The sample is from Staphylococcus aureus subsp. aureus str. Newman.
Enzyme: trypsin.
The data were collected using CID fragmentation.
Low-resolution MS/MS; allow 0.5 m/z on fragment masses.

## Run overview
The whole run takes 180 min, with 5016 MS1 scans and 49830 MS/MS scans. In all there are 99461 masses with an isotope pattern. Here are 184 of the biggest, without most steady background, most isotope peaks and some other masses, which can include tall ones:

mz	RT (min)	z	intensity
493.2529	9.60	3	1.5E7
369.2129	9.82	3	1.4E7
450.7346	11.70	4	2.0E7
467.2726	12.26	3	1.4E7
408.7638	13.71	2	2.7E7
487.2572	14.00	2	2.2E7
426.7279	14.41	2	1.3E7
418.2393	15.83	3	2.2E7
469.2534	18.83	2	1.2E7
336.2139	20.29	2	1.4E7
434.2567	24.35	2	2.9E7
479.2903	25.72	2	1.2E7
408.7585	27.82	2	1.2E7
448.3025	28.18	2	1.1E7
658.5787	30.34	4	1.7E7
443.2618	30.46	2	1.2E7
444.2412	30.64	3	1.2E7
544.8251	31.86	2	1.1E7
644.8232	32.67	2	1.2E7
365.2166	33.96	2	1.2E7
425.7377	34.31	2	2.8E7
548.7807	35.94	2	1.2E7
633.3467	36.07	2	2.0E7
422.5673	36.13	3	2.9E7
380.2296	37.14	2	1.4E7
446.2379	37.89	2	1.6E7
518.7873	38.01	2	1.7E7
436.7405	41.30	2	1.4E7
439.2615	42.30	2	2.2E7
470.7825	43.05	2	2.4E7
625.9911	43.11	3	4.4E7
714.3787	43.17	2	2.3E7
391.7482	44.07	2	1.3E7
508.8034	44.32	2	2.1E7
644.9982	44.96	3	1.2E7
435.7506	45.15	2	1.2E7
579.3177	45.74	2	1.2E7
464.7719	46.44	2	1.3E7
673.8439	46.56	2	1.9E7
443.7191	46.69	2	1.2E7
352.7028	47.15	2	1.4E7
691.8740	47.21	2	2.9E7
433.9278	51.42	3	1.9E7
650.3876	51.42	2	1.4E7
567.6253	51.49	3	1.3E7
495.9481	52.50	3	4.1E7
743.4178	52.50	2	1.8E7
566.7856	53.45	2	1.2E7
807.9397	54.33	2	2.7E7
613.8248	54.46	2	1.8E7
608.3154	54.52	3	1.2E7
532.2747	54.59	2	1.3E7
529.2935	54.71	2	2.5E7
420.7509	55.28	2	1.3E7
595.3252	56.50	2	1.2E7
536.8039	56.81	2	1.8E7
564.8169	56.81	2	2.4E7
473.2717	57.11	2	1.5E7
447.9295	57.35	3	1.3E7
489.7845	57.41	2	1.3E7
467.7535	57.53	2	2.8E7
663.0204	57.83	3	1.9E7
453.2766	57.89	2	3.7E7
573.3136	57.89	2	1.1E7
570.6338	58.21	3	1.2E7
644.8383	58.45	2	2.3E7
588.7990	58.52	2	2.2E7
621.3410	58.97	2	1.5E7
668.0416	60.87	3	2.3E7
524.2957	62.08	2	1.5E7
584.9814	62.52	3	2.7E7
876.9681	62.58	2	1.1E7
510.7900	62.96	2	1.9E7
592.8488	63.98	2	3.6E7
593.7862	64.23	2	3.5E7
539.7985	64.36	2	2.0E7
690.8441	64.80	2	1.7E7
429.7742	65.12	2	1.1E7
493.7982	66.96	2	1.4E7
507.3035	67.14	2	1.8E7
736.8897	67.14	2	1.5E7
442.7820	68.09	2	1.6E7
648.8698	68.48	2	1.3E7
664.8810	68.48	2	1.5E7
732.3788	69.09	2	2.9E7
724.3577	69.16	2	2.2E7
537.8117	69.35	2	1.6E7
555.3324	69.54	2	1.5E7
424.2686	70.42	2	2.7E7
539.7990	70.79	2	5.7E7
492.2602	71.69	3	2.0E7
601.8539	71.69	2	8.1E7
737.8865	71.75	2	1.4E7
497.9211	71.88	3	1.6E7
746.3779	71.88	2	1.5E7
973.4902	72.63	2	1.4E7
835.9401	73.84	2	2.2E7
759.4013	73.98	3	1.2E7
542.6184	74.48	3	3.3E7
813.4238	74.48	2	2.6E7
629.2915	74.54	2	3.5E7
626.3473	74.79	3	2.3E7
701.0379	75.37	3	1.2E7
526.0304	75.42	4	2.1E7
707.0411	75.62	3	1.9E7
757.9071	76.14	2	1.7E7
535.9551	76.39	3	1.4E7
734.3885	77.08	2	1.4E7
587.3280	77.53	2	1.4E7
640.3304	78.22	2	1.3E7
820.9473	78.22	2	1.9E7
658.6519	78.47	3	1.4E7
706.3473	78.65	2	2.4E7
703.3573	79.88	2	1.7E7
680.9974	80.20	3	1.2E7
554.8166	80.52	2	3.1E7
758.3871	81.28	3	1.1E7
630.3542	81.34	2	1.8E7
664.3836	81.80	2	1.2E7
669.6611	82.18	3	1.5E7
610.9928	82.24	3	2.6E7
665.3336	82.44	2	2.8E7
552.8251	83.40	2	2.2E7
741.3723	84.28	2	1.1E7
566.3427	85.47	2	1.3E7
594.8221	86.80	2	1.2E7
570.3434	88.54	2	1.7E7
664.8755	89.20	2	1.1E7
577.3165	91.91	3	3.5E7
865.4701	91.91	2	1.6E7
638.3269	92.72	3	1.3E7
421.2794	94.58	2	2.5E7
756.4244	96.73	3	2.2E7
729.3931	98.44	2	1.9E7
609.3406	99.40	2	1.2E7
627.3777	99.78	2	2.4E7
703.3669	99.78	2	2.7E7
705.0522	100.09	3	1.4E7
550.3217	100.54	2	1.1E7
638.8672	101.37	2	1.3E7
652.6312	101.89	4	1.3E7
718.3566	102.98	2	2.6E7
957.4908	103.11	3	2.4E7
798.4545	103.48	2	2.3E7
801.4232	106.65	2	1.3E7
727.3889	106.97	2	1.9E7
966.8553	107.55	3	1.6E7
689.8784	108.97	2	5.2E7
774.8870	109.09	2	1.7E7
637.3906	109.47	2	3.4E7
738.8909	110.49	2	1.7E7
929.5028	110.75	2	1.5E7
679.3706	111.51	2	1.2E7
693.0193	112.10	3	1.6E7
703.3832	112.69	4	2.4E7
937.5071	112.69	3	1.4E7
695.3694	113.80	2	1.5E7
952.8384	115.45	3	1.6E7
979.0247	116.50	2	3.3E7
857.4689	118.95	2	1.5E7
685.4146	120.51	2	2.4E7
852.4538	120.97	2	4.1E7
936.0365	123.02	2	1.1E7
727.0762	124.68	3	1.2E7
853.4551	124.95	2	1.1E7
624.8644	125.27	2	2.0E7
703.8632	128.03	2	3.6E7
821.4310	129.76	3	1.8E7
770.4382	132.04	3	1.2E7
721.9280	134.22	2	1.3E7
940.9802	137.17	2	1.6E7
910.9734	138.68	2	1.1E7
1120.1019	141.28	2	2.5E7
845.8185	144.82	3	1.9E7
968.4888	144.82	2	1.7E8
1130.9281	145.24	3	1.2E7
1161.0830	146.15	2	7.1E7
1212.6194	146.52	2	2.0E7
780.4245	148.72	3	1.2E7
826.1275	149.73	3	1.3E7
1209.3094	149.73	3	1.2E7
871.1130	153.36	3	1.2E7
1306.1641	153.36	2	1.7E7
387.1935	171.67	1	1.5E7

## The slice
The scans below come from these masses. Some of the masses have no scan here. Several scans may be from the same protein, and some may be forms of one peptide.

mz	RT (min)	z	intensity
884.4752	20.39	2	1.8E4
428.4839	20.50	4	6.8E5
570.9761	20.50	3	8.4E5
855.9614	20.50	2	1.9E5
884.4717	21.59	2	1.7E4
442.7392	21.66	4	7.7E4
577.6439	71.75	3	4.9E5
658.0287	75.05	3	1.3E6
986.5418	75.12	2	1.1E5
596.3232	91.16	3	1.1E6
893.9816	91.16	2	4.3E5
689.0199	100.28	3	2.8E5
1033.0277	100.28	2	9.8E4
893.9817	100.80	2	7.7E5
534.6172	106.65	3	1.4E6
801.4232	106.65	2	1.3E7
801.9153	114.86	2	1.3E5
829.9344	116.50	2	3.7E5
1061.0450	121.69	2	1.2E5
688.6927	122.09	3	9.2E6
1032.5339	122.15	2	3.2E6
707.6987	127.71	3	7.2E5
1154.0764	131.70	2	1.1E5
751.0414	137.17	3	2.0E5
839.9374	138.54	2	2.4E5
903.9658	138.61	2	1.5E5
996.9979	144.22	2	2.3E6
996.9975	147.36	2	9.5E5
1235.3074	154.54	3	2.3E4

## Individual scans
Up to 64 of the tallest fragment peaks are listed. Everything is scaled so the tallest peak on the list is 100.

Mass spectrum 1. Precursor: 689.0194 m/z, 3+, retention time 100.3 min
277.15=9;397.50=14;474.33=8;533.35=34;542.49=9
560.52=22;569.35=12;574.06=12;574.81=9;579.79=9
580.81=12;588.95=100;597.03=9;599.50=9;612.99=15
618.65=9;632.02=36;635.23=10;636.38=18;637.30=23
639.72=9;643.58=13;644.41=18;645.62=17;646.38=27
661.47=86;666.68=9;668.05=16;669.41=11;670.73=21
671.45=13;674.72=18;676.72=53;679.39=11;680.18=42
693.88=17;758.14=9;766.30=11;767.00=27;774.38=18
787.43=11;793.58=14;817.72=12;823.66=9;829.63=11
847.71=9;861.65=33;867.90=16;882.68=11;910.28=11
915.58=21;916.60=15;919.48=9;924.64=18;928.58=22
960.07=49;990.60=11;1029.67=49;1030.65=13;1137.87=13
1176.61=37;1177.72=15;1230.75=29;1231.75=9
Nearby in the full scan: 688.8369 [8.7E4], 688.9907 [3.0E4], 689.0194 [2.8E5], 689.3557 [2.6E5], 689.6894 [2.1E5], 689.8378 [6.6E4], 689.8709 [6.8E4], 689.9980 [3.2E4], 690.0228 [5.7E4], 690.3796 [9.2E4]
Identified fragments: 533.35 is y5, 661.47 is y6 +Q, 774.38 is y7 +I, 861.65 is y8 +S, 990.60 is y9 +E, 569.35 is y10 2+ +F, 829.63 is b9, 928.58 is b10 +V, 646.38 is b13 2+ +FES, 767.00 is b15 2+ +IQ, 867.90 is b17 2+ +N(deam)S, 924.64 is b18 2+ +L, 960.07 is b19 2+ +A, 644.41 is y6-NH3, 758.14 is b15-H2O 2+, 915.58 is b18-H2O 2+
Call: KEAGSAVDAVFESIQN(deam)SLAK
Assignment confidence: 0.90
From: DNA-binding protein HU (hup, Q99U17)

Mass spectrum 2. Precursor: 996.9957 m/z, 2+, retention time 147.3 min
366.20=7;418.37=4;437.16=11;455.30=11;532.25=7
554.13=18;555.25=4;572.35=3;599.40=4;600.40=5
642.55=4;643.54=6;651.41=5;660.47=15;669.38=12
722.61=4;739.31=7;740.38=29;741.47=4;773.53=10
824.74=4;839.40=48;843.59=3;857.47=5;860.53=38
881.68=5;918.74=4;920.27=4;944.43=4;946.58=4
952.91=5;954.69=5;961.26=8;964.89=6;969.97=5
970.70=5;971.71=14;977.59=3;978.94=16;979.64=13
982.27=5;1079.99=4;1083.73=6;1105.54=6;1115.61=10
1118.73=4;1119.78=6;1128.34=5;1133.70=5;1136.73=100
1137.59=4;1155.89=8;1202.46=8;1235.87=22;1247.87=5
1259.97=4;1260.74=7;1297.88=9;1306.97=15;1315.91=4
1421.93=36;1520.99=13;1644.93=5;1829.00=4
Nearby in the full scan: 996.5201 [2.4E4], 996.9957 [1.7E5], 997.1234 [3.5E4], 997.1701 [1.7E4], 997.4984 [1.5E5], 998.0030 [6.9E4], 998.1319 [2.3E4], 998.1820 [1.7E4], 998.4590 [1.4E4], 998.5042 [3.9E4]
Identified fragments: 418.37 is y4, 532.25 is y5 +N, 660.47 is y6 +Q, 773.53 is y7 +I, 860.53 is y8 +S, 1136.73 is y10 +FE, 1235.87 is y11 +V, 1306.97 is y12 +A, 1421.93 is y13 +D, 1520.99 is y14 +V, 572.35 is b6, 857.47 is b9 +DAV, 1133.70 is b11 +FE, 642.55 is y6-H2O, 643.54 is y6-NH3, 843.59 is y8-NH3, 971.71 is y9-H2O, 1118.73 is y10-H2O, 1119.78 is y10-NH3, 455.30 is b5-H2O, 554.13 is b6-H2O, 669.38 is b7-H2O, 740.38 is b8-H2O, 839.40 is b9-H2O, 1115.61 is b11-H2O, 1202.46 is b12-H2O, 1315.91 is b13-H2O, 1644.93 is b16-H2O, 1829.00 is b18-H2O, 1105.54 is a11, 555.25 is b6-H2O isotope, 741.47 is b8-H2O isotope, 1137.59 is y10 isotope
Call: E(cam)AGSAVDAVFESIQNSLAK
Assignment confidence: 0.20
Runners-up: (cam)-EAGSAVDAVFESIQNSLAK (prob. 0.15)
From: DNA-binding protein HU (hup, Q99U17), if the peptide is right

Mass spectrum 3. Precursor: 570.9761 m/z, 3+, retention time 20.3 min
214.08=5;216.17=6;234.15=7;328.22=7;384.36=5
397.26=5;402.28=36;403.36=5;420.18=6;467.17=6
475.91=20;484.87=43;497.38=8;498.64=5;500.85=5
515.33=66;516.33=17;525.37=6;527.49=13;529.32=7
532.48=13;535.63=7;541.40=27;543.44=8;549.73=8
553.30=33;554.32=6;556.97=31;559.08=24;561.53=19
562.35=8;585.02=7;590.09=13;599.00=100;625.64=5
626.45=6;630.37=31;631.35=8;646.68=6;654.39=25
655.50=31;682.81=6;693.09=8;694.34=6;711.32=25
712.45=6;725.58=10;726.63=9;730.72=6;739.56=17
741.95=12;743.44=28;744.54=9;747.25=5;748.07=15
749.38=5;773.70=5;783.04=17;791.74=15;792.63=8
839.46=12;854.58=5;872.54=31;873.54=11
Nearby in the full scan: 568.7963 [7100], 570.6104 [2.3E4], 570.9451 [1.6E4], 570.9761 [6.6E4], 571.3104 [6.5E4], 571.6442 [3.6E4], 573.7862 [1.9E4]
Identified fragments: 234.15 is y2 +SK, 402.28 is y4 +PA, 515.33 is y5 +I, 630.37 is y6 +D, 743.44 is y7 +I, 872.54 is y8 +E, 500.85 is y9 2+ +K, 529.32 is y10 2+ +G, 749.38 is y14 2+, 214.08 is b2 +GR, 328.22 is b3 +N, 553.30 is b5 +PQ, 654.39 is b6 +T, 711.32 is b7 +G, 839.46 is b8 +K, 420.18 is b8 2+, 484.87 is b9 2+ +E, 541.40 is b10 2+ +I, 599.00 is b11 2+ +D, 655.50 is b12 2+ +I, 739.56 is b14 2+ +PA, 783.04 is b15 2+ +S, 216.17 is y2-H2O, 497.38 is y5-H2O, 475.91 is b9-H2O 2+, 532.48 is b10-H2O 2+, 397.26 is a4, 403.36 is y4 isotope, 516.33 is y5 isotope, 554.32 is b5 isotope, 631.35 is y6 isotope, 712.45 is b7 isotope, 744.54 is y7 isotope, 873.54 is y8 isotope
Call: GRNPQTGKEIDIPASK
Assignment confidence: 0.99
From: DNA-binding protein HU (hup, Q99U17)

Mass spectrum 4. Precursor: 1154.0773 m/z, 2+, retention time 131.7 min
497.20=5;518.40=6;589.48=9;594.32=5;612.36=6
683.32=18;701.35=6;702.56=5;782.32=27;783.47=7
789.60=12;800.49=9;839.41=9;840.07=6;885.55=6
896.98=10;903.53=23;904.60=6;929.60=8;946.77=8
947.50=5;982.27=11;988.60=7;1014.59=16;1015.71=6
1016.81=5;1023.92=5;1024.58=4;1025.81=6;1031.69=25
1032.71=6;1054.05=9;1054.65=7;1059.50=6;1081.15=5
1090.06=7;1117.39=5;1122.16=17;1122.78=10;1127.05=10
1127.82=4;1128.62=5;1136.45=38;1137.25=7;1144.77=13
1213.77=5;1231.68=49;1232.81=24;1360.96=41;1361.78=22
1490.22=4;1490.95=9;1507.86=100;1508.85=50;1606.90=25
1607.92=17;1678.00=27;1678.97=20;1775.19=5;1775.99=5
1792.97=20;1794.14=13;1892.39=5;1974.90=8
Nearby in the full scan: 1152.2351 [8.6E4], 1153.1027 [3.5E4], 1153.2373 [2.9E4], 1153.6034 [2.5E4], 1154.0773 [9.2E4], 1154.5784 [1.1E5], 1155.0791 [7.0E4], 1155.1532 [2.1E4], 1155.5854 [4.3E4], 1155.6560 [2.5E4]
Identified fragments: 518.40 is y4, 589.48 is y5 +A, 789.60 is y7 +SL, 903.53 is y8 +N, 1031.69 is y9 +Q, 1144.77 is y10 +I, 1231.68 is y11 +S, 1360.96 is y12 +E, 1507.86 is y13 +F, 1606.90 is y14 +V, 1678.00 is y15 +A, 839.41 is y15 2+, 1792.97 is y16 +D, 896.98 is y16 2+, 946.77 is y17 2+ +V, 982.27 is y18 2+ +A, 1025.81 is y19 2+ +S, 1054.05 is y20 2+ +G, 701.35 is b8, 800.49 is b9 +V, 947.50 is b10 +F, 885.55 is y8-H2O, 1014.59 is y9-NH3, 1213.77 is y11-H2O, 497.20 is b6-H2O, 612.36 is b7-H2O, 683.32 is b8-H2O, 782.32 is b9-H2O, 929.60 is b10-H2O, 904.60 is y8 isotope, 1015.71 is y9-NH3 isotope, 1032.71 is y9 isotope, 1232.81 is y11 isotope, 1361.78 is y12 isotope, 1508.85 is y13 isotope, 1607.92 is y14 isotope, 1678.97 is y15 isotope, 1794.14 is y16 isotope
Call: EAGSAVDAVFESIQNSLAK(cam)GEK
Assignment confidence: 0.60
Runners-up: EAGSAVDAVFESIQNSLAKGE(cam)K (prob. 0.10)
From: DNA-binding protein HU (hup, Q99U17), if the peptide is right

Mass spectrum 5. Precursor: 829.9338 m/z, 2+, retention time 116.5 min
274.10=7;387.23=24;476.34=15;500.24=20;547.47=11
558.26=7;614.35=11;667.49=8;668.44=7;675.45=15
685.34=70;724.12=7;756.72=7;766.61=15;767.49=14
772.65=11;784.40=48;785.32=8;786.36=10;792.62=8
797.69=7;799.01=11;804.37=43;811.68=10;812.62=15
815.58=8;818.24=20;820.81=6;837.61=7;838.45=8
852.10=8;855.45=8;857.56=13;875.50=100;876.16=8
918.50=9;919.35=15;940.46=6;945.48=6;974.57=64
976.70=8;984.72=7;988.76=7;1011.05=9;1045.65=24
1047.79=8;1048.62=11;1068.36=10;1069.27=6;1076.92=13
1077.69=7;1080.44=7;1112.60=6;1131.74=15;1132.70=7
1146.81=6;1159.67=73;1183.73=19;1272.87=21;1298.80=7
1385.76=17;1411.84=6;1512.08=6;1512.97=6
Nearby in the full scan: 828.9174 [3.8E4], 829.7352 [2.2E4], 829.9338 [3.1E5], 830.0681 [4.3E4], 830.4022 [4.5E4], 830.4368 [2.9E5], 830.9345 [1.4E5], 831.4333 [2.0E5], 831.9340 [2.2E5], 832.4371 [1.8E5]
Identified fragments: 476.34 is y4, 547.47 is y5 +A, 675.45 is y6 +Q, 804.37 is y7 +E, 875.50 is y8 +A, 974.57 is y9 +V, 1045.65 is y10 +A, 1159.67 is y11 +N, 1272.87 is y12 +I, 1385.76 is y13 +L, 274.10 is b2 +(cam)-TD, 387.23 is b3 +L, 500.24 is b4 +I, 614.35 is b5 +N, 685.34 is b6 +A, 784.40 is b7 +V, 855.45 is b8 +A, 984.72 is b9 +E, 1112.60 is b10 +Q, 1183.73 is b11 +A, 1298.80 is b12 +D, 1411.84 is b13 +L, 786.36 is y7-H2O, 857.56 is y8-H2O, 667.49 is b6-H2O, 766.61 is b7-H2O, 837.61 is b8-H2O, 838.45 is b8-NH3, 785.32 is b7 isotope
Call: (cam)-TDLINAVAEQADLTK
Assignment confidence: 0.65
Runners-up: TD(cam)LINAVAEQADLTK (prob. 0.05)
From: DNA-binding protein HU (hup, Q99U17), if the peptide is right

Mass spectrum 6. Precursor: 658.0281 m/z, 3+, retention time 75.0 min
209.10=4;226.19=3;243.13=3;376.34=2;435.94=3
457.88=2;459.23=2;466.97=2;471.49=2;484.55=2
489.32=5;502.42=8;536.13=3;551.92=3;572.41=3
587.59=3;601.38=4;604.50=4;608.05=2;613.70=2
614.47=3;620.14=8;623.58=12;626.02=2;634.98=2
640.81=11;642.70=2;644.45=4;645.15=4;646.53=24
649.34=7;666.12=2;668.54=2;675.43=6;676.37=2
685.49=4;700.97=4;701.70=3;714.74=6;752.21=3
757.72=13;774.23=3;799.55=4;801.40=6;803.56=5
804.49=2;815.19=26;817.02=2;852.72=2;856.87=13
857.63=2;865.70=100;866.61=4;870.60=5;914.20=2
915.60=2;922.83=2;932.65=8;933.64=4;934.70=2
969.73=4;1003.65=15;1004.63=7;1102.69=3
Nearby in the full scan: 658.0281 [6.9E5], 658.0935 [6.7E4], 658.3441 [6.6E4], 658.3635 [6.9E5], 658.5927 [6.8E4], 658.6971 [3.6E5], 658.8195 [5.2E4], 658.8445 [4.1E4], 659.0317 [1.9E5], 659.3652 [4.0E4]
Identified fragments: 376.34 is y3 +TKK, 604.50 is y5 +DL, 675.43 is y6 +A, 803.56 is y7 +Q, 932.65 is y8 +E, 1003.65 is y9 +A, 502.42 is y9 2+, 1102.69 is y10 +V, 551.92 is y10 2+, 644.45 is y12 2+ +NA, 700.97 is y13 2+ +I, 757.72 is y14 2+ +L, 815.19 is y15 2+ +D, 865.70 is y16 2+ +T, 572.41 is b5, 685.49 is b6 +I, 799.55 is b7 +N, 870.60 is b8 +A, 969.73 is b9 +V, 471.49 is y4-H2O, 915.60 is y8-NH3, 226.19 is b2-NH3, 640.81 is b12-H2O 2+ or b12-NH3 2+, 856.87 is y16-H2O 2+ or y16-NH3 2+, 676.37 is y6 isotope, 804.49 is y7 isotope, 933.64 is y8 isotope, 1004.63 is y9 isotope
Call: NKTDLINAVAEQADLTKK
Assignment confidence: 0.99
From: DNA-binding protein HU (hup, Q99U17)

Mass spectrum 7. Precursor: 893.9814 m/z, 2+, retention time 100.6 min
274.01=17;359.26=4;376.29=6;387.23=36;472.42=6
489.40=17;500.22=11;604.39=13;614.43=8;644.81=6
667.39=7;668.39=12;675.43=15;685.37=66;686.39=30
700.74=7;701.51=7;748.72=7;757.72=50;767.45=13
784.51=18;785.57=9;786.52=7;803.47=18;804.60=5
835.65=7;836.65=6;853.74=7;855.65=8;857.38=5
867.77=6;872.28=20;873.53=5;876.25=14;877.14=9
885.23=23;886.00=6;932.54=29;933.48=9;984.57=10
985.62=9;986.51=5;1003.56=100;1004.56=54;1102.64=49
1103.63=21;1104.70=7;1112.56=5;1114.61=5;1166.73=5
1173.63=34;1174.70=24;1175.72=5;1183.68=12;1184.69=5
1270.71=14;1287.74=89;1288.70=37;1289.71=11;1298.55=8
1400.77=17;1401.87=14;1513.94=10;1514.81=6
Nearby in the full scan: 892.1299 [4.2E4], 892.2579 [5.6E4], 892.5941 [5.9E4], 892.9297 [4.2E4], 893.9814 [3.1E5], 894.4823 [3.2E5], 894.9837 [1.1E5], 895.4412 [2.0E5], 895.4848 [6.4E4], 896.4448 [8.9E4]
Relative to scan 6, this peptide measures about 185.11 Da lighter. The peaks in common include scan 6's y3, y5, y6, y7, y8, y9, y10 and y14 2+. Shifted by that mass: scan 6's b5 to 387.23 (b3 here), b6 to 500.22 (b4 here), b7 to 614.43 (b5 here), b8 to 685.37 (b6 here), b9 to 784.51 (b7 here).
Identified fragments: 376.29 is y3 +TKK, 489.40 is y4 +L, 604.39 is y5 +D, 675.43 is y6 +A, 803.47 is y7 +Q, 932.54 is y8 +E, 1003.56 is y9 +A, 1102.64 is y10 +V, 1173.63 is y11 +A, 1287.74 is y12 +N, 1400.77 is y13 +I, 1513.94 is y14 +L, 757.72 is y14 2+, 274.01 is b2 +(cam)-TD, 387.23 is b3 +L, 500.22 is b4 +I, 614.43 is b5 +N, 685.37 is b6 +A, 784.51 is b7 +V, 855.65 is b8 +A, 984.57 is b9 +E, 1112.56 is b10 +Q, 1183.68 is b11 +A, 1298.55 is b12 +D, 1270.71 is y12-NH3, 667.39 is b6-H2O, 668.39 is b6-NH3, 767.45 is b7-NH3, 1166.73 is b11-NH3, 885.23 is precursor-H2O 2+, 686.39 is b6 isotope, 785.57 is b7 isotope, 804.60 is y7 isotope, 933.48 is y8 isotope, 1004.56 is y9 isotope, 1103.63 is y10 isotope, 1174.70 is y11 isotope, 1184.69 is b11 isotope, 1288.70 is y12 isotope, 1401.87 is y13 isotope, 1514.81 is y14 isotope
Call: (cam)-TDLINAVAEQADLTKK
Assignment confidence: 0.65
Runners-up: TD(cam)LINAVAEQADLTKK (prob. 0.05)
From: DNA-binding protein HU (hup, Q99U17), if the peptide is right

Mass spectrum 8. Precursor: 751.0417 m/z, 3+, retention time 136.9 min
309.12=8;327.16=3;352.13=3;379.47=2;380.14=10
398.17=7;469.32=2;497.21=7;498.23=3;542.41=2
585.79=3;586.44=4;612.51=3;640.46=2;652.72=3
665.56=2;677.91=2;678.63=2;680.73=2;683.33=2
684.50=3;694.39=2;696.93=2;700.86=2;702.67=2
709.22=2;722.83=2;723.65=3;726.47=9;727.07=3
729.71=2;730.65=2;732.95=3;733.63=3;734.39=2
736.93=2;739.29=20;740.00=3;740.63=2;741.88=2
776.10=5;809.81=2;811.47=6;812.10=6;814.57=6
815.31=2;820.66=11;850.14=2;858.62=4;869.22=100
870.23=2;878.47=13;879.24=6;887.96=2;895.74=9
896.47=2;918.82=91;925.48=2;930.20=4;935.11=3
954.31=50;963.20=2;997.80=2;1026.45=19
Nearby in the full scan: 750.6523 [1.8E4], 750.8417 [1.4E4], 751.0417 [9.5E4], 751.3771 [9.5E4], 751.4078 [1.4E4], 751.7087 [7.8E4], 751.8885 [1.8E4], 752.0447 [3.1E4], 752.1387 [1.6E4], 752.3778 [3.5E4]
Identified fragments: 726.47 is y13 2+, 776.10 is y14 2+ +V, 811.47 is y15 2+ +A, 869.22 is y16 2+ +D, 918.82 is y17 2+ +V, 954.31 is y18 2+ +A, 997.80 is y19 2+ +S, 1026.45 is y20 2+ +G, 895.74 is b18 2+, 327.16 is b4-H2O, 398.17 is b5-H2O, 497.21 is b6-H2O, 498.23 is b6-H2O isotope
Call: EAGSAVDAVFESIQN(deam)SLAKGEK
Assignment confidence: 0.55
Runners-up: EAGSAVDAVFESIQ(deam)NSLAKGEK (prob. 0.20)
From: DNA-binding protein HU (hup, Q99U17), if the peptide is right

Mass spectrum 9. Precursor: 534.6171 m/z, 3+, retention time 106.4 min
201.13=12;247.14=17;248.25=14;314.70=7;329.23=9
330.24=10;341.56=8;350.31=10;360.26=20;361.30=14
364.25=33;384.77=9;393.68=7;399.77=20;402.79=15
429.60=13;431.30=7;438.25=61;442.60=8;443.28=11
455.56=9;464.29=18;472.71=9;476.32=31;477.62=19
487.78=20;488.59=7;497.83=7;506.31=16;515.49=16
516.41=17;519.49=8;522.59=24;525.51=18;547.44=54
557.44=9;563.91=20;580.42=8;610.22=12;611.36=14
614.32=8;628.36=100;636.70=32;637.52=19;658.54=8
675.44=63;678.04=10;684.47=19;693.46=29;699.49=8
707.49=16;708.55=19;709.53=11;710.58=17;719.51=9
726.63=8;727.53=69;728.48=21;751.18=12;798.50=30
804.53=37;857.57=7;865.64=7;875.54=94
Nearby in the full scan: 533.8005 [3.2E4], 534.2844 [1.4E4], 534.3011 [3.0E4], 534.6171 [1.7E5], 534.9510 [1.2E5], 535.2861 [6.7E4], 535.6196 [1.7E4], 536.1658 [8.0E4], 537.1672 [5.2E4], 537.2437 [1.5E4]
Identified fragments: 248.25 is y2 +TK, 361.30 is y3 +L, 476.32 is y4 +D, 547.44 is y5 +A, 675.44 is y6 +Q, 804.53 is y7 +E, 402.79 is y7 2+, 875.54 is y8 +A, 438.25 is y8 2+, 487.78 is y9 2+ +V, 580.42 is y11 2+ +NA, 636.70 is y12 2+ +I, 693.46 is y13 2+ +L, 751.18 is y14 2+ +D, 330.24 is b3 +TDL, 443.28 is b4 +I, 557.44 is b5 +N, 628.36 is b6 +A, 314.70 is b6 2+, 727.53 is b7 +V, 364.25 is b7 2+, 798.50 is b8 +A, 399.77 is b8 2+, 464.29 is b9 2+ +E, 563.91 is b11 2+ +QA, 678.04 is b13 2+ +DL, 393.68 is y7-H2O 2+, 857.57 is y8-H2O, 611.36 is b6-NH3, 519.49 is b10-H2O 2+, 699.49 is a7
Call: TDLINAVAEQADLTK
Assignment confidence: 0.99
From: DNA-binding protein HU (hup, Q99U17)

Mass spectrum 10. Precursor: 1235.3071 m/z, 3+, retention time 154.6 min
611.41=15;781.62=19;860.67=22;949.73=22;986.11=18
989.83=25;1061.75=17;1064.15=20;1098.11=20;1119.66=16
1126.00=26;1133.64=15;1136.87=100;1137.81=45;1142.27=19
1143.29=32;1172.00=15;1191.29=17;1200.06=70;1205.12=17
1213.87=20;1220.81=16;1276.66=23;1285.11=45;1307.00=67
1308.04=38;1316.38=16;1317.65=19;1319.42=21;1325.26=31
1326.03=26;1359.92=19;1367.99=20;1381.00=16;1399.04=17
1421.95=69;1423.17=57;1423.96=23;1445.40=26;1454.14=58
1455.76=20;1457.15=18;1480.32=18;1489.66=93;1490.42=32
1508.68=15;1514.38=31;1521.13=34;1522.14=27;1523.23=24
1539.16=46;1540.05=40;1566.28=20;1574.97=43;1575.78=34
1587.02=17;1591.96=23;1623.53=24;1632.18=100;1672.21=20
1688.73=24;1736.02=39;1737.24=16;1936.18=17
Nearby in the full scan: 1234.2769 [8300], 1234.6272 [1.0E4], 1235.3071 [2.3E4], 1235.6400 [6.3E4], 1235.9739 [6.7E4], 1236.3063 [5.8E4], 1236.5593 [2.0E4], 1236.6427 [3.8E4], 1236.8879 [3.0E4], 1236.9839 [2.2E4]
Identified fragments: 860.67 is y8, 989.83 is y9 +E, 1136.87 is y10 +F, 1307.00 is y12 +AV, 1421.95 is y13 +D, 1521.13 is y14 +V, 1591.96 is y15 +A, 1736.02 is y17 +GS, 1936.18 is y19 +EA, 1325.26 is y25 2+, 1454.14 is y27 2+ +EQ, 1489.66 is y28 2+ +A, 1539.16 is y29 2+ +V, 949.73 is b17 2+, 1142.27 is b22 2+, 1200.06 is b23 2+ +D, 1285.11 is b25 2+ +AV, 1587.02 is b30 2+, 1316.38 is y25-H2O 2+, 781.62 is b8-NH3, 1213.87 is a12, 1137.81 is y10 isotope, 1308.04 is y12 isotope, 1522.14 is y14 isotope
Call: TDLINAVAEQADLTKK(cam)EAGSAVDAVFESIQNSLAK
Assignment confidence: 0.30
Runners-up: TDLINAVAEQADLTK(cam)KEAGSAVDAVFESIQNSLAK (prob. 0.30); TDLINAVAEQADLTKKE(cam)AGSAVDAVFESIQNSLAK (prob. 0.10)
From: DNA-binding protein HU (hup, Q99U17), if the peptide is right

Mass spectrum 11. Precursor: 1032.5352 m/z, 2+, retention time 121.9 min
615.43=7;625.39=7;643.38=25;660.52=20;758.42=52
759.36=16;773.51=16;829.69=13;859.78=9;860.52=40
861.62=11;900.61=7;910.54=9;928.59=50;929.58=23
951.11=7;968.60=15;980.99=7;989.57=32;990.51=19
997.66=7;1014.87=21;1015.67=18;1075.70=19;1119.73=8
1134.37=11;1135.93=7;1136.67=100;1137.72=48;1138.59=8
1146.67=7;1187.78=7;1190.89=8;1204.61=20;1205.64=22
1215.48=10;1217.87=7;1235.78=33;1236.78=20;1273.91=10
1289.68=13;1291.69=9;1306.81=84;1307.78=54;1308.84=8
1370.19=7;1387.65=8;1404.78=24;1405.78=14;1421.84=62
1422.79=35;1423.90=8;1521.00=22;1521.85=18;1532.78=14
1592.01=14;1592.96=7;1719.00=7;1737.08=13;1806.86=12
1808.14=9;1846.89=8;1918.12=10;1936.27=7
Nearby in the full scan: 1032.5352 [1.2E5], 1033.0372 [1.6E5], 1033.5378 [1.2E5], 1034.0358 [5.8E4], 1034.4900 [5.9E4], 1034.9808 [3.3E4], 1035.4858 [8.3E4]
Identified fragments: 660.52 is y6, 773.51 is y7 +I, 860.52 is y8 +S, 989.57 is y9 +E, 1136.67 is y10 +F, 1235.78 is y11 +V, 1306.81 is y12 +A, 1421.84 is y13 +D, 1521.00 is y14 +V, 1592.01 is y15 +A, 968.60 is y19 2+, 643.38 is b7, 758.42 is b8 +D, 829.69 is b9 +A, 928.59 is b10 +V, 1075.70 is b11 +F, 1204.61 is b12 +E, 1291.69 is b13 +S, 1404.78 is b14 +I, 1532.78 is b15 +Q, 1846.89 is b18 +NSL, 1918.12 is b19 +A, 1119.73 is y10-NH3, 1217.87 is y11-H2O, 1289.68 is y12-NH3, 1719.00 is y17-NH3, 859.78 is y17-H2O 2+, 625.39 is b7-H2O, 910.54 is b10-H2O, 1187.78 is b12-NH3, 1387.65 is b14-NH3, 615.43 is a7, 900.61 is a10, 759.36 is b8 isotope, 861.62 is y8 isotope, 929.58 is b10 isotope, 990.51 is y9 isotope, 1137.72 is y10 isotope, 1236.78 is y11 isotope, 1307.78 is y12 isotope, 1405.78 is b14 isotope, 1422.79 is y13 isotope, 1521.85 is y14 isotope, 1592.96 is y15 isotope
Call: KEAGSAVDAVFESIQNSLAK
Assignment confidence: 0.99
From: DNA-binding protein HU (hup, Q99U17)

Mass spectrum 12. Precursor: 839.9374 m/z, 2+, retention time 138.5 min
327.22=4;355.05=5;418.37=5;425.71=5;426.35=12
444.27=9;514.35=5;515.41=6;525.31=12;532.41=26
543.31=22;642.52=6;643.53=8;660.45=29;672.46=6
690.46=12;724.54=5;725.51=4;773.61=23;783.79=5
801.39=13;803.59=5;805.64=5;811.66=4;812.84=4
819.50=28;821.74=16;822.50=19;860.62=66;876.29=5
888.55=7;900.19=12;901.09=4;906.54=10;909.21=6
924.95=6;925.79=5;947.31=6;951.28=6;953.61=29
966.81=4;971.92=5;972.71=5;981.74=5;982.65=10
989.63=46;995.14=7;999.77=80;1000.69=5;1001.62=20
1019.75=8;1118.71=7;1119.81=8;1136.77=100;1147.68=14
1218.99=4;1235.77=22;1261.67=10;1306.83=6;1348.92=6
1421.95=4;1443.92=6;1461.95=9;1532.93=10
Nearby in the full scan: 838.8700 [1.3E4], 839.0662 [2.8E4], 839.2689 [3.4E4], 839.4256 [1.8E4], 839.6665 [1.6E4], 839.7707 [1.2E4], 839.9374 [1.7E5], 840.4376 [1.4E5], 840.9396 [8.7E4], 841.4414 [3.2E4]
Compared with scan 11, the neutral mass is about 385.20 Da lighter. Shared peaks include scan 11's y6, y7, y8, y9, y10, y11, y12 and y13. Shifted by that mass: that scan's b9 to 444.27 (b5 here), b10 to 543.31 (b6 here), b11 to 690.46 (b7 here), b12 to 819.50 (b8 here), b13 to 906.54 (b9 here).
Identified fragments: 418.37 is y4, 532.41 is y5 +N, 660.45 is y6 +Q, 773.61 is y7 +I, 860.62 is y8 +S, 989.63 is y9 +E, 1136.77 is y10 +F, 1235.77 is y11 +V, 1306.83 is y12 +A, 1421.95 is y13 +D, 444.27 is b5, 543.31 is b6 +V, 690.46 is b7 +F, 819.50 is b8 +E, 906.54 is b9 +S, 1019.75 is b10 +I, 1147.68 is b11 +Q, 1261.67 is b12 +N, 1461.95 is b14 +SL, 1532.93 is b15 +A, 514.35 is y5-H2O, 642.52 is y6-H2O, 643.53 is y6-NH3, 1118.71 is y10-H2O, 426.35 is b5-H2O, 525.31 is b6-H2O, 672.46 is b7-H2O, 801.39 is b8-H2O, 888.55 is b9-H2O, 1001.62 is b10-H2O, 1443.92 is b14-H2O
Call: SAVDAVFESIQNSLAK
Assignment confidence: 0.99
From: DNA-binding protein HU (hup, Q99U17)

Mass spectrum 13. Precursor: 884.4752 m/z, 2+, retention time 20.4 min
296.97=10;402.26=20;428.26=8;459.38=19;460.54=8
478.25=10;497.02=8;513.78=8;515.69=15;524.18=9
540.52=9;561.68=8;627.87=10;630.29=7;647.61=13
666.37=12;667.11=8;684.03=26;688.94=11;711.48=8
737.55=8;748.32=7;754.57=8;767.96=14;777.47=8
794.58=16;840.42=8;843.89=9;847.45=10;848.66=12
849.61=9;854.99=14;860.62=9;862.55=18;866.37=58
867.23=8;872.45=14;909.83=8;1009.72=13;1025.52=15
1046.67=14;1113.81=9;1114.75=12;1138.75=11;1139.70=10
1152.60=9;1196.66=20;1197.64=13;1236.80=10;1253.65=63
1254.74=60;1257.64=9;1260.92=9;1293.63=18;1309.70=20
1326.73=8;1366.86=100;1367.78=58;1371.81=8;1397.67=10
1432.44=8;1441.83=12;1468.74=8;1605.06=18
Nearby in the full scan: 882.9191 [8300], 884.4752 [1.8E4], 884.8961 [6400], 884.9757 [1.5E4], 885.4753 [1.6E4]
Relative to scan 3, the neutral mass is about 57.03 Da heavier. The peaks in common include that scan's b7, y4, y6 and y8. Moved by the same mass, divided by the ion's charge: scan 3's b12 2+ to 684.03, b14 2+ to 767.96.
Identified fragments: 402.26 is y4, 630.29 is y6 +DI, 872.45 is y8 +EI, 1114.75 is y10 +GK(cam), 711.48 is b7, 1025.52 is b9 +K(cam)E, 1138.75 is b10 +I, 1253.65 is b11 +D, 1366.86 is b12 +I, 684.03 is b12 2+, 767.96 is b14 2+ +PA, 1326.73 is y12-NH3, 1139.70 is b10 isotope, 1254.74 is b11 isotope, 1367.78 is b12 isotope
Call: GRNPQTGK(cam)EIDIPASK
Assignment confidence: 0.70
From: DNA-binding protein HU (hup, Q99U17), if the peptide is right

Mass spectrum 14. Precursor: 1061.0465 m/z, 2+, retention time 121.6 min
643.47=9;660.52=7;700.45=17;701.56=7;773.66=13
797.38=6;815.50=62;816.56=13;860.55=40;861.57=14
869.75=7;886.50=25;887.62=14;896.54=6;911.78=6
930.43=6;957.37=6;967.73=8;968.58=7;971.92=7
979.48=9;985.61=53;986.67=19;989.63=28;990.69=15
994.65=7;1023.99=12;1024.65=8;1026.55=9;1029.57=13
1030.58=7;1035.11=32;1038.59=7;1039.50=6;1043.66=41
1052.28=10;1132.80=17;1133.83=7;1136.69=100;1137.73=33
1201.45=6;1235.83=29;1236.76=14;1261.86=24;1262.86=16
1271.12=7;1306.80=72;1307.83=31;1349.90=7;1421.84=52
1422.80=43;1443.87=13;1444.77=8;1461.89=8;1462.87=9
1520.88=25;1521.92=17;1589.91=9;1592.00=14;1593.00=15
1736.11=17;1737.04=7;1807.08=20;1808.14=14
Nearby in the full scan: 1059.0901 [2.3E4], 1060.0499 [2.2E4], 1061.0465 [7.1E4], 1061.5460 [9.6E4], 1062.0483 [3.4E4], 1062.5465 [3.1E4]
Identified fragments: 660.52 is y6, 773.66 is y7 +I, 860.55 is y8 +S, 989.63 is y9 +E, 1136.69 is y10 +F, 1235.83 is y11 +V, 1306.80 is y12 +A, 1421.84 is y13 +D, 1520.88 is y14 +V, 1592.00 is y15 +A, 1736.11 is y17 +GS, 1807.08 is y18 +A, 700.45 is b7, 815.50 is b8 +D, 886.50 is b9 +A, 985.61 is b10 +V, 1132.80 is b11 +F, 1461.89 is b14 +ESI, 1589.91 is b15 +Q, 643.47 is y6-NH3, 797.38 is b8-H2O, 1443.87 is b14-H2O, 1052.28 is precursor-H2O 2+, 701.56 is b7 isotope, 816.56 is b8 isotope, 861.57 is y8 isotope, 887.62 is b9 isotope, 986.67 is b10 isotope, 990.69 is y9 isotope, 1133.83 is b11 isotope, 1137.73 is y10 isotope, 1236.76 is y11 isotope, 1307.83 is y12 isotope, 1422.80 is y13 isotope, 1521.92 is y14 isotope, 1593.00 is y15 isotope, 1737.04 is y17 isotope, 1808.14 is y18 isotope
Call: (cam)-KEAGSAVDAVFESIQNSLAK
Assignment confidence: 0.35
Runners-up: K(cam)EAGSAVDAVFESIQNSLAK (prob. 0.20); KE(cam)AGSAVDAVFESIQNSLAK (prob. 0.15)
From: DNA-binding protein HU (hup, Q99U17), if the peptide is right

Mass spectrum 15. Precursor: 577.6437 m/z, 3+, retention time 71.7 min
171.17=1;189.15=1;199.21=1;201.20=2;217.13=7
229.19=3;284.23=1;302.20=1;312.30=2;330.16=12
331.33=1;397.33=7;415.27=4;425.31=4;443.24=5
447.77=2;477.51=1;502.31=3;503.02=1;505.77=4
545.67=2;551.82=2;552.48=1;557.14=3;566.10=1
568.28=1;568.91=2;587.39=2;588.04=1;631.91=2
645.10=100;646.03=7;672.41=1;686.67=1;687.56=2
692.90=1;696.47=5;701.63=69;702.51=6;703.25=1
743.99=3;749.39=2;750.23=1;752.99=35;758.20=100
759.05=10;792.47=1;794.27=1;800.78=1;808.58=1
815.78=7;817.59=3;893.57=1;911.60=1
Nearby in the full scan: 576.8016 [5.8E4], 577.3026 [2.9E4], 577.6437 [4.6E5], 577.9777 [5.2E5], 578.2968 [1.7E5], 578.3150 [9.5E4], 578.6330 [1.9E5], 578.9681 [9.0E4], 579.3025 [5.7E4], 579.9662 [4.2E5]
Relative to scan 9, the neutral mass is about 129.08 Da heavier. The peaks in common include scan 9's b3 and b4. Moved by the same mass, divided by the ion's charge: that scan's y8 2+ to 502.31 (y9 2+ here), y11 2+ to 645.10 (y12 2+ here), y12 2+ to 701.63 (y13 2+ here), y13 2+ to 758.20 (y14 2+ here), y14 2+ to 815.78 (y15 2+ here).
Identified fragments: 502.31 is y9 2+, 645.10 is y12 2+ +N(deam)AV, 701.63 is y13 2+ +I, 758.20 is y14 2+ +L, 505.77 is y14 3+, 815.78 is y15 2+ +D, 217.13 is b2 +TD, 330.16 is b3 +L, 443.24 is b4 +I, 312.30 is b3-H2O, 425.31 is b4-H2O, 415.27 is a4
Call: TDLIN(deam)AVAEQADLTKK
Assignment confidence: 0.75
Runners-up: TDLINAVAEQ(deam)ADLTKK (prob. 0.15)
From: DNA-binding protein HU (hup, Q99U17)

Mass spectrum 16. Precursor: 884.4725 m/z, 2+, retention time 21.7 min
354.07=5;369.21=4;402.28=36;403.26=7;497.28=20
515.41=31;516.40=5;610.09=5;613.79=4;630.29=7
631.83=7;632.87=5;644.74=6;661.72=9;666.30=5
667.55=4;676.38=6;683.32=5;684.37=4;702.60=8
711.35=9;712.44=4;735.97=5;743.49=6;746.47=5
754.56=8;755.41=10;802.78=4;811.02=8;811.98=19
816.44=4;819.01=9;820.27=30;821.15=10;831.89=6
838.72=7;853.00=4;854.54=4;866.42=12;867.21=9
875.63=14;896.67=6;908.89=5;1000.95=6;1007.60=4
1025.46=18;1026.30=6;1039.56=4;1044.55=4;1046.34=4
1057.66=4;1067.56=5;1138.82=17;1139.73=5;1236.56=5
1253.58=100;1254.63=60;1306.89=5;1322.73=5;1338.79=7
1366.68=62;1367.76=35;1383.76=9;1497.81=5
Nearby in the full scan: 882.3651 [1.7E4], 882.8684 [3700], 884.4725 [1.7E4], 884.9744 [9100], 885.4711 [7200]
Compared with scan 3, this peptide measures about 57.02 Da heavier. Recurring here: that scan's y4, y5, y6 and y7. Shifted by that mass: that scan's b6 to 711.35.
Identified fragments: 402.28 is y4, 515.41 is y5 +I, 630.29 is y6 +D, 743.49 is y7 +I, 1057.66 is y10 +GKE, 1383.76 is y13 +PQT, 1497.81 is y14 +N, 711.35 is b6, 1025.46 is b9 +GKE, 1253.58 is b11 +ID, 1366.68 is b12 +I, 497.28 is y5-H2O, 854.54 is y8-H2O, 1039.56 is y10-H2O, 1007.60 is b9-H2O, 1236.56 is b11-NH3, 683.32 is a6, 1338.79 is a12, 875.63 is precursor-H2O 2+, 403.26 is y4 isotope, 516.40 is y5 isotope, 712.44 is b6 isotope, 1026.30 is b9 isotope, 1254.63 is b11 isotope, 1367.76 is b12 isotope
Call: (cam)-GRNPQTGKEIDIPASK
Assignment confidence: 0.70
From: DNA-binding protein HU (hup, Q99U17), if the peptide is right

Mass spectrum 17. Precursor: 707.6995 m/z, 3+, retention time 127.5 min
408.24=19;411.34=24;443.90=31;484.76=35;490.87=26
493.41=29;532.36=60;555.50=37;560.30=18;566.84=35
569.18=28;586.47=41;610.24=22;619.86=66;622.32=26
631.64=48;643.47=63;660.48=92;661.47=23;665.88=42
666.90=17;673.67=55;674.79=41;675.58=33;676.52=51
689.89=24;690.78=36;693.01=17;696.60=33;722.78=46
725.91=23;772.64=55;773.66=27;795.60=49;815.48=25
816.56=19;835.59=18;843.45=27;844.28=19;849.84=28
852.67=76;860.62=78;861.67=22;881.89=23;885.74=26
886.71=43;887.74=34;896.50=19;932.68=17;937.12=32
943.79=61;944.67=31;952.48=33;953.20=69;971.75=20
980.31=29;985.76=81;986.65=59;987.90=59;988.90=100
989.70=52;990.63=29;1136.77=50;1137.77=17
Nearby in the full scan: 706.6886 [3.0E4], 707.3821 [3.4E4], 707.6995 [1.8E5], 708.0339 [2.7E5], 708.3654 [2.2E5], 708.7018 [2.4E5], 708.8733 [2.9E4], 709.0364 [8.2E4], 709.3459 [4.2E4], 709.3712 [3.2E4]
Identified fragments: -
Call: unknown

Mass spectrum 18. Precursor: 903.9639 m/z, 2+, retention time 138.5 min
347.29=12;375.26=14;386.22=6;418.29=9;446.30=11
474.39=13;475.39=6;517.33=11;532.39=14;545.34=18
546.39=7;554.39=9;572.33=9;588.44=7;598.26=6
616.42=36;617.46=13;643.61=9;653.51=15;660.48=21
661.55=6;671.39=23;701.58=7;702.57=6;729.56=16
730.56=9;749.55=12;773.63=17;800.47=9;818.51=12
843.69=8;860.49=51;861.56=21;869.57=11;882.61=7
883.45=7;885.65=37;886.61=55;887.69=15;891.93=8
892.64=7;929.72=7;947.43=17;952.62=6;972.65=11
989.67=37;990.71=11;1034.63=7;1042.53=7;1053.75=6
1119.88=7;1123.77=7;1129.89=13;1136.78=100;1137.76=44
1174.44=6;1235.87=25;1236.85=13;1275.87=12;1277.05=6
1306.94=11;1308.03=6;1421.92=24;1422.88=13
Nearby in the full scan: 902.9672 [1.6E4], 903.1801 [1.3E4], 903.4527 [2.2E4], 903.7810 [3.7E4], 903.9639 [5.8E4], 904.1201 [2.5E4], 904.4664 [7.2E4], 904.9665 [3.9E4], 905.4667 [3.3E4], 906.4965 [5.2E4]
Against scan 12, this peptide measures about 128.05 Da heavier. Recurring here: scan 12's y6, y7, y8, y9, y10, y11, y12 and y13. Moved by the same mass: that scan's b5 to 572.33 (b7 here), b6 to 671.39 (b8 here), b7 to 818.51 (b9 here), b8 to 947.43 (b10 here), b9 to 1034.63 (b11 here).
Identified fragments: 418.29 is y4, 532.39 is y5 +N, 660.48 is y6 +Q, 773.63 is y7 +I, 860.49 is y8 +S, 989.67 is y9 +E, 1136.78 is y10 +F, 1235.87 is y11 +V, 1306.94 is y12 +A, 1421.92 is y13 +D, 386.22 is b5, 572.33 is b7 +DA, 671.39 is b8 +V, 818.51 is b9 +F, 947.43 is b10 +E, 1034.63 is b11 +S, 1275.87 is b13 +IQ, 843.69 is y8-NH3, 972.65 is y9-NH3, 554.39 is b7-H2O, 653.51 is b8-H2O, 800.47 is b9-H2O, 929.72 is b10-H2O, 661.55 is y6 isotope, 861.56 is y8 isotope, 990.71 is y9 isotope, 1137.76 is y10 isotope, 1236.85 is y11 isotope, 1277.05 is b13 isotope, 1308.03 is y12 isotope, 1422.88 is y13 isotope
Call: AGSAVDAVFESIQNSLAK
Assignment confidence: 0.99
From: DNA-binding protein HU (hup, Q99U17)

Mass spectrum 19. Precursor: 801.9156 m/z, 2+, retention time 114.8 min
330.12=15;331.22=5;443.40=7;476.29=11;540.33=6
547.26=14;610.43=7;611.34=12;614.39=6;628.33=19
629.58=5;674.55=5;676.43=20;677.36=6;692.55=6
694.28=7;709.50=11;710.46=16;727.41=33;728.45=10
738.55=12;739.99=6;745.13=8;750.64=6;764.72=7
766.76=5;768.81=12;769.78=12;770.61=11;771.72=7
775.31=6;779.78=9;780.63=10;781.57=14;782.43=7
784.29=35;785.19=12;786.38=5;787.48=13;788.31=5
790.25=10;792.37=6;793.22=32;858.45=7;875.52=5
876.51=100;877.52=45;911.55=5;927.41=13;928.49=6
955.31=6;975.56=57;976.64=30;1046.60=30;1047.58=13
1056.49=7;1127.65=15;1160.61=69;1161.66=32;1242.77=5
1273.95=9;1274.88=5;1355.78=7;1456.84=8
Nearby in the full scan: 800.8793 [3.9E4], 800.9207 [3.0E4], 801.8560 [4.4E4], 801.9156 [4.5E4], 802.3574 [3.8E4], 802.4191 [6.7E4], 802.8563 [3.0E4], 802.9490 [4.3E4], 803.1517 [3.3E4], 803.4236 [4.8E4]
Against scan 9, this peptide measures about 0.99 Da heavier. The peaks in common include scan 9's b3, b4, b6, b7, y4 and y5.
Identified fragments: 476.29 is y4, 547.26 is y5 +A, 676.43 is y6 +Q(deam), 876.51 is y8 +AE, 975.56 is y9 +V, 1046.60 is y10 +A, 1160.61 is y11 +N, 330.12 is b3 +TDL, 443.40 is b4 +I, 628.33 is b6 +NA, 727.41 is b7 +V, 927.41 is b9 +AE, 1056.49 is b10 +Q(deam), 1127.65 is b11 +A, 1355.78 is b13 +DL, 1456.84 is b14 +T, 787.48 is y7-H2O, 858.45 is y8-H2O, 540.33 is b5-NH3, 610.43 is b6-H2O, 611.34 is b6-NH3, 709.50 is b7-H2O, 710.46 is b7-NH3, 793.22 is precursor-H2O 2+, 677.36 is y6 isotope, 728.45 is b7 isotope, 877.52 is y8 isotope, 928.49 is b9 isotope, 976.64 is y9 isotope, 1047.58 is y10 isotope, 1161.66 is y11 isotope
Call: TDLINAVAEQ(deam)ADLTK
Assignment confidence: 0.98
From: DNA-binding protein HU (hup, Q99U17)

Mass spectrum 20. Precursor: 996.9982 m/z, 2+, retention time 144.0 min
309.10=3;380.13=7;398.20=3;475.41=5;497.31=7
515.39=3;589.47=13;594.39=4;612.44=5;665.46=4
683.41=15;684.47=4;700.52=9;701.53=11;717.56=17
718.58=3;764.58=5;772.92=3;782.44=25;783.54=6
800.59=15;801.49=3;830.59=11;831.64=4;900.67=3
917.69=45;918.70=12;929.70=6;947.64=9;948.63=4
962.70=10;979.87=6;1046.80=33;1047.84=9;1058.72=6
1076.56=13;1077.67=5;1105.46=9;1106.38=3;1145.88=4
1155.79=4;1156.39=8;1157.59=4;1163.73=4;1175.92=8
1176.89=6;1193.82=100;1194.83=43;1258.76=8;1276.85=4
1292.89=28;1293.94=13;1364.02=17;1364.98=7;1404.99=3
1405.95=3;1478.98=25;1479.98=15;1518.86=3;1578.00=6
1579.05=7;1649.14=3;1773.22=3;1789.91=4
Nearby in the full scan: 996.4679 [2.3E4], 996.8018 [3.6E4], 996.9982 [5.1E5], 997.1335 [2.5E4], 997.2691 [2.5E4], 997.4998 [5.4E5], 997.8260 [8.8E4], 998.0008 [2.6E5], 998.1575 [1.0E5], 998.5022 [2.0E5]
Identified fragments: -
Call: no confident match

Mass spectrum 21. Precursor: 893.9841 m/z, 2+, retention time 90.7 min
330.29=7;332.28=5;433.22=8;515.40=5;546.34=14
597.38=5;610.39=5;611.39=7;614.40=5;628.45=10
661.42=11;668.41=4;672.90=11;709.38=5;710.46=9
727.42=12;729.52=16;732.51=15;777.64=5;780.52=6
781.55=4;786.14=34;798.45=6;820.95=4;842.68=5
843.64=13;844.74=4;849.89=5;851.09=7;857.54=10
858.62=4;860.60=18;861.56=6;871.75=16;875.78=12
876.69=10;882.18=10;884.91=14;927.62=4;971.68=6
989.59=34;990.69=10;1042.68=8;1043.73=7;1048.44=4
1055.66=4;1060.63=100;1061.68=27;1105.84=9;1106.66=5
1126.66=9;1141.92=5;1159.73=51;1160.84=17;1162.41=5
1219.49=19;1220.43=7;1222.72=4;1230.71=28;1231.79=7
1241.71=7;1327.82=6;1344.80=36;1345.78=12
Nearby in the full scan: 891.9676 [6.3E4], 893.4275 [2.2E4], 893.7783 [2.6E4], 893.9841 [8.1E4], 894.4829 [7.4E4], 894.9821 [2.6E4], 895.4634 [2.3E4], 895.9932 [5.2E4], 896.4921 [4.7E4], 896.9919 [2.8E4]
Relative to scan 9, this peptide measures about 185.12 Da heavier. Shared peaks include that scan's b3, b6, b7 and b8. Moved by the same mass: that scan's y2 to 433.22 (y3 here), y3 to 546.34 (y4 here), y4 to 661.42 (y5 here), y5 to 732.51 (y6 here), y6 to 860.60 (y7 here).
Identified fragments: 332.28 is y2 +K(cam)K, 433.22 is y3 +T, 546.34 is y4 +L, 661.42 is y5 +D, 732.51 is y6 +A, 860.60 is y7 +Q, 989.59 is y8 +E, 1060.63 is y9 +A, 1159.73 is y10 +V, 1230.71 is y11 +A, 1344.80 is y12 +N, 672.90 is y12 2+, 729.52 is y13 2+ +I, 786.14 is y14 2+ +L, 843.64 is y15 2+ +D, 330.29 is b3 +TDL, 628.45 is b6 +INA, 727.42 is b7 +V, 798.45 is b8 +A, 927.62 is b9 +E, 1055.66 is b10 +Q, 1126.66 is b11 +A, 1241.71 is b12 +D, 971.68 is y8-H2O, 1042.68 is y9-H2O, 1327.82 is y12-NH3, 610.39 is b6-H2O, 611.39 is b6-NH3, 709.38 is b7-H2O, 710.46 is b7-NH3, 780.52 is b8-H2O, 884.91 is precursor-H2O 2+, 861.56 is y7 isotope, 990.69 is y8 isotope, 1061.68 is y9 isotope, 1160.84 is y10 isotope, 1231.79 is y11 isotope, 1345.78 is y12 isotope
Call: TDLINAVAEQADLTK(cam)K
Assignment confidence: 0.85
From: DNA-binding protein HU (hup, Q99U17)

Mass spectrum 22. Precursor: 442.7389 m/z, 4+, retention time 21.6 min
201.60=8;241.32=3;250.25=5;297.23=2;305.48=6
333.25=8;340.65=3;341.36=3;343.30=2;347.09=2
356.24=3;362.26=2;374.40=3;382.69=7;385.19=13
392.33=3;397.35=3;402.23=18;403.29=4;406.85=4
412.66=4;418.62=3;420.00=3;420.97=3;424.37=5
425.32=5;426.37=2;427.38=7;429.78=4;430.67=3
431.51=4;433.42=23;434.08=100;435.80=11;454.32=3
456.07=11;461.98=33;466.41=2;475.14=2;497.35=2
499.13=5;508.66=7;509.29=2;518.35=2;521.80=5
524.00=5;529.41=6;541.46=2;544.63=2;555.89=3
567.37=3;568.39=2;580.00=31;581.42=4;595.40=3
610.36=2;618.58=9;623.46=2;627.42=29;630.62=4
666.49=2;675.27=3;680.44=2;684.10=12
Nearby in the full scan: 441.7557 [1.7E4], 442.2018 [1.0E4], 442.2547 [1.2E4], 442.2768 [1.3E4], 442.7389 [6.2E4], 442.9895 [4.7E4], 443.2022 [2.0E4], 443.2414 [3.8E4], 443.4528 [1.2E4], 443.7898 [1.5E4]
Compared with scan 3, this peptide measures about 57.02 Da heavier. Shared peaks include that scan's y4. Shifted by that mass, divided by the ion's charge: that scan's b3 to 385.19, b5 to 610.36, b11 2+ to 627.42, b12 2+ to 684.10.
Identified fragments: 402.23 is y4, 580.00 is y11 2+, 461.98 is y13 3+ +PQ, 385.19 is b3 +(cam)-GRN, 610.36 is b5 +PQ, 627.42 is b11 2+, 684.10 is b12 2+ +I, 618.58 is b11-H2O 2+, 403.29 is y4 isotope
Call: (cam)-GRNPQTGKEIDIPASK
Assignment confidence: 0.65
From: DNA-binding protein HU (hup, Q99U17), if the peptide is right

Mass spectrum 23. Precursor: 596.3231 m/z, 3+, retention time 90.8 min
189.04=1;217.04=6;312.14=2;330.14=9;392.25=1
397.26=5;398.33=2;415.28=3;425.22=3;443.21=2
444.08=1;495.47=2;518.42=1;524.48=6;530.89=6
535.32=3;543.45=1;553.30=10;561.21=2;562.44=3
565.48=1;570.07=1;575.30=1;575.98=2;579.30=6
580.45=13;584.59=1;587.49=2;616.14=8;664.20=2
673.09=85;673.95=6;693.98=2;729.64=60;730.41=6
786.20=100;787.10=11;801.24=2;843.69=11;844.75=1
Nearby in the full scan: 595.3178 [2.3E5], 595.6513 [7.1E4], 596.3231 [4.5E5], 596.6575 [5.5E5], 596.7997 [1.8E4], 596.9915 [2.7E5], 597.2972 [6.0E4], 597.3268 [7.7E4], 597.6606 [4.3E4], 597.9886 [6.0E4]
Identified fragments: 530.89 is y9 2+, 580.45 is y10 2+ +V, 616.14 is y11 2+ +A, 673.09 is y12 2+ +N, 729.64 is y13 2+ +I, 786.20 is y14 2+ +L, 524.48 is y14 3+, 843.69 is y15 2+ +D, 217.04 is b2 +TD, 330.14 is b3 +L, 443.21 is b4 +I, 425.22 is b4-H2O
Call: TDLINAVAEQADLTK(cam)K
Assignment confidence: 0.40
Runners-up: TDLINAVAE(cam)QADLTKK (prob. 0.15); TDLINAVAEQAD(cam)LTKK (prob. 0.10)
From: DNA-binding protein HU (hup, Q99U17), if the peptide is right

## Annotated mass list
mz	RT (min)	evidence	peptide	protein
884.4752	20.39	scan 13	GRNPQTGK(cam)EIDIPASK (uncertain)	hup, if the peptide is right
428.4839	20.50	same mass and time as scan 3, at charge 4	GRNPQTGKEIDIPASK	hup
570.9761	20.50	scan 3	GRNPQTGKEIDIPASK	hup
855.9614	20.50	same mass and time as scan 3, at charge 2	GRNPQTGKEIDIPASK	hup
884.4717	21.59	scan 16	(cam)-GRNPQTGKEIDIPASK (uncertain)	hup, if the peptide is right
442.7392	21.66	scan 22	(cam)-GRNPQTGKEIDIPASK (uncertain)	hup, if the peptide is right
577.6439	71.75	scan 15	TDLIN(deam)AVAEQADLTKK (site uncertain)	hup
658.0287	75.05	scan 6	NKTDLINAVAEQADLTKK	hup
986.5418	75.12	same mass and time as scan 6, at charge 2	NKTDLINAVAEQADLTKK	hup
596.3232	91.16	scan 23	TDLINAVAEQADLTK(cam)K (only a guess)	hup, if the peptide is right
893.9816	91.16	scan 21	TDLINAVAEQADLTK(cam)K	hup
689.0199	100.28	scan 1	KEAGSAVDAVFESIQN(deam)SLAK	hup
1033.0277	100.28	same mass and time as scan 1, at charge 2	KEAGSAVDAVFESIQN(deam)SLAK	hup
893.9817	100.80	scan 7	(cam)-TDLINAVAEQADLTKK (uncertain)	hup, if the peptide is right
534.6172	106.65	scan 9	TDLINAVAEQADLTK	hup
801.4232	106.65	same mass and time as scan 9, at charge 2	TDLINAVAEQADLTK	hup
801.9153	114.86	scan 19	TDLINAVAEQ(deam)ADLTK	hup
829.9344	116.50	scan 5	(cam)-TDLINAVAEQADLTK (uncertain)	hup, if the peptide is right
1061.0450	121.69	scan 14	(cam)-KEAGSAVDAVFESIQNSLAK (only a guess)	hup, if the peptide is right
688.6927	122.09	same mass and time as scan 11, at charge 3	KEAGSAVDAVFESIQNSLAK	hup
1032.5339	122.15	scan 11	KEAGSAVDAVFESIQNSLAK	hup
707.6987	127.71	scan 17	no label	-
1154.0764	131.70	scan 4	EAGSAVDAVFESIQNSLAK(cam)GEK (uncertain)	hup, if the peptide is right
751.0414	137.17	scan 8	EAGSAVDAVFESIQN(deam)SLAKGEK (uncertain)	hup, if the peptide is right
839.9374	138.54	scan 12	SAVDAVFESIQNSLAK	hup
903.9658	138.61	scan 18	AGSAVDAVFESIQNSLAK	hup
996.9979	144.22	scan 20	no label	-
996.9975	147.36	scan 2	E(cam)AGSAVDAVFESIQNSLAK (only a guess)	hup, if the peptide is right
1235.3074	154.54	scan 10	TDLINAVAEQADLTKK(cam)EAGSAVDAVFESIQNSLAK (only a guess)	hup, if the peptide is right

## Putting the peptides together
- Scans 1, 3, 6, 9, 11, 12, 15, 18, 19 and 21: 7 peptides of DNA-binding protein HU (hup, Q99U17). These scans cover residues 2-38 and 60-75 of its 90 residues. Scans 2, 4, 5, 7, 8, 10, 13, 14, 16, 22 and 23 may belong here too.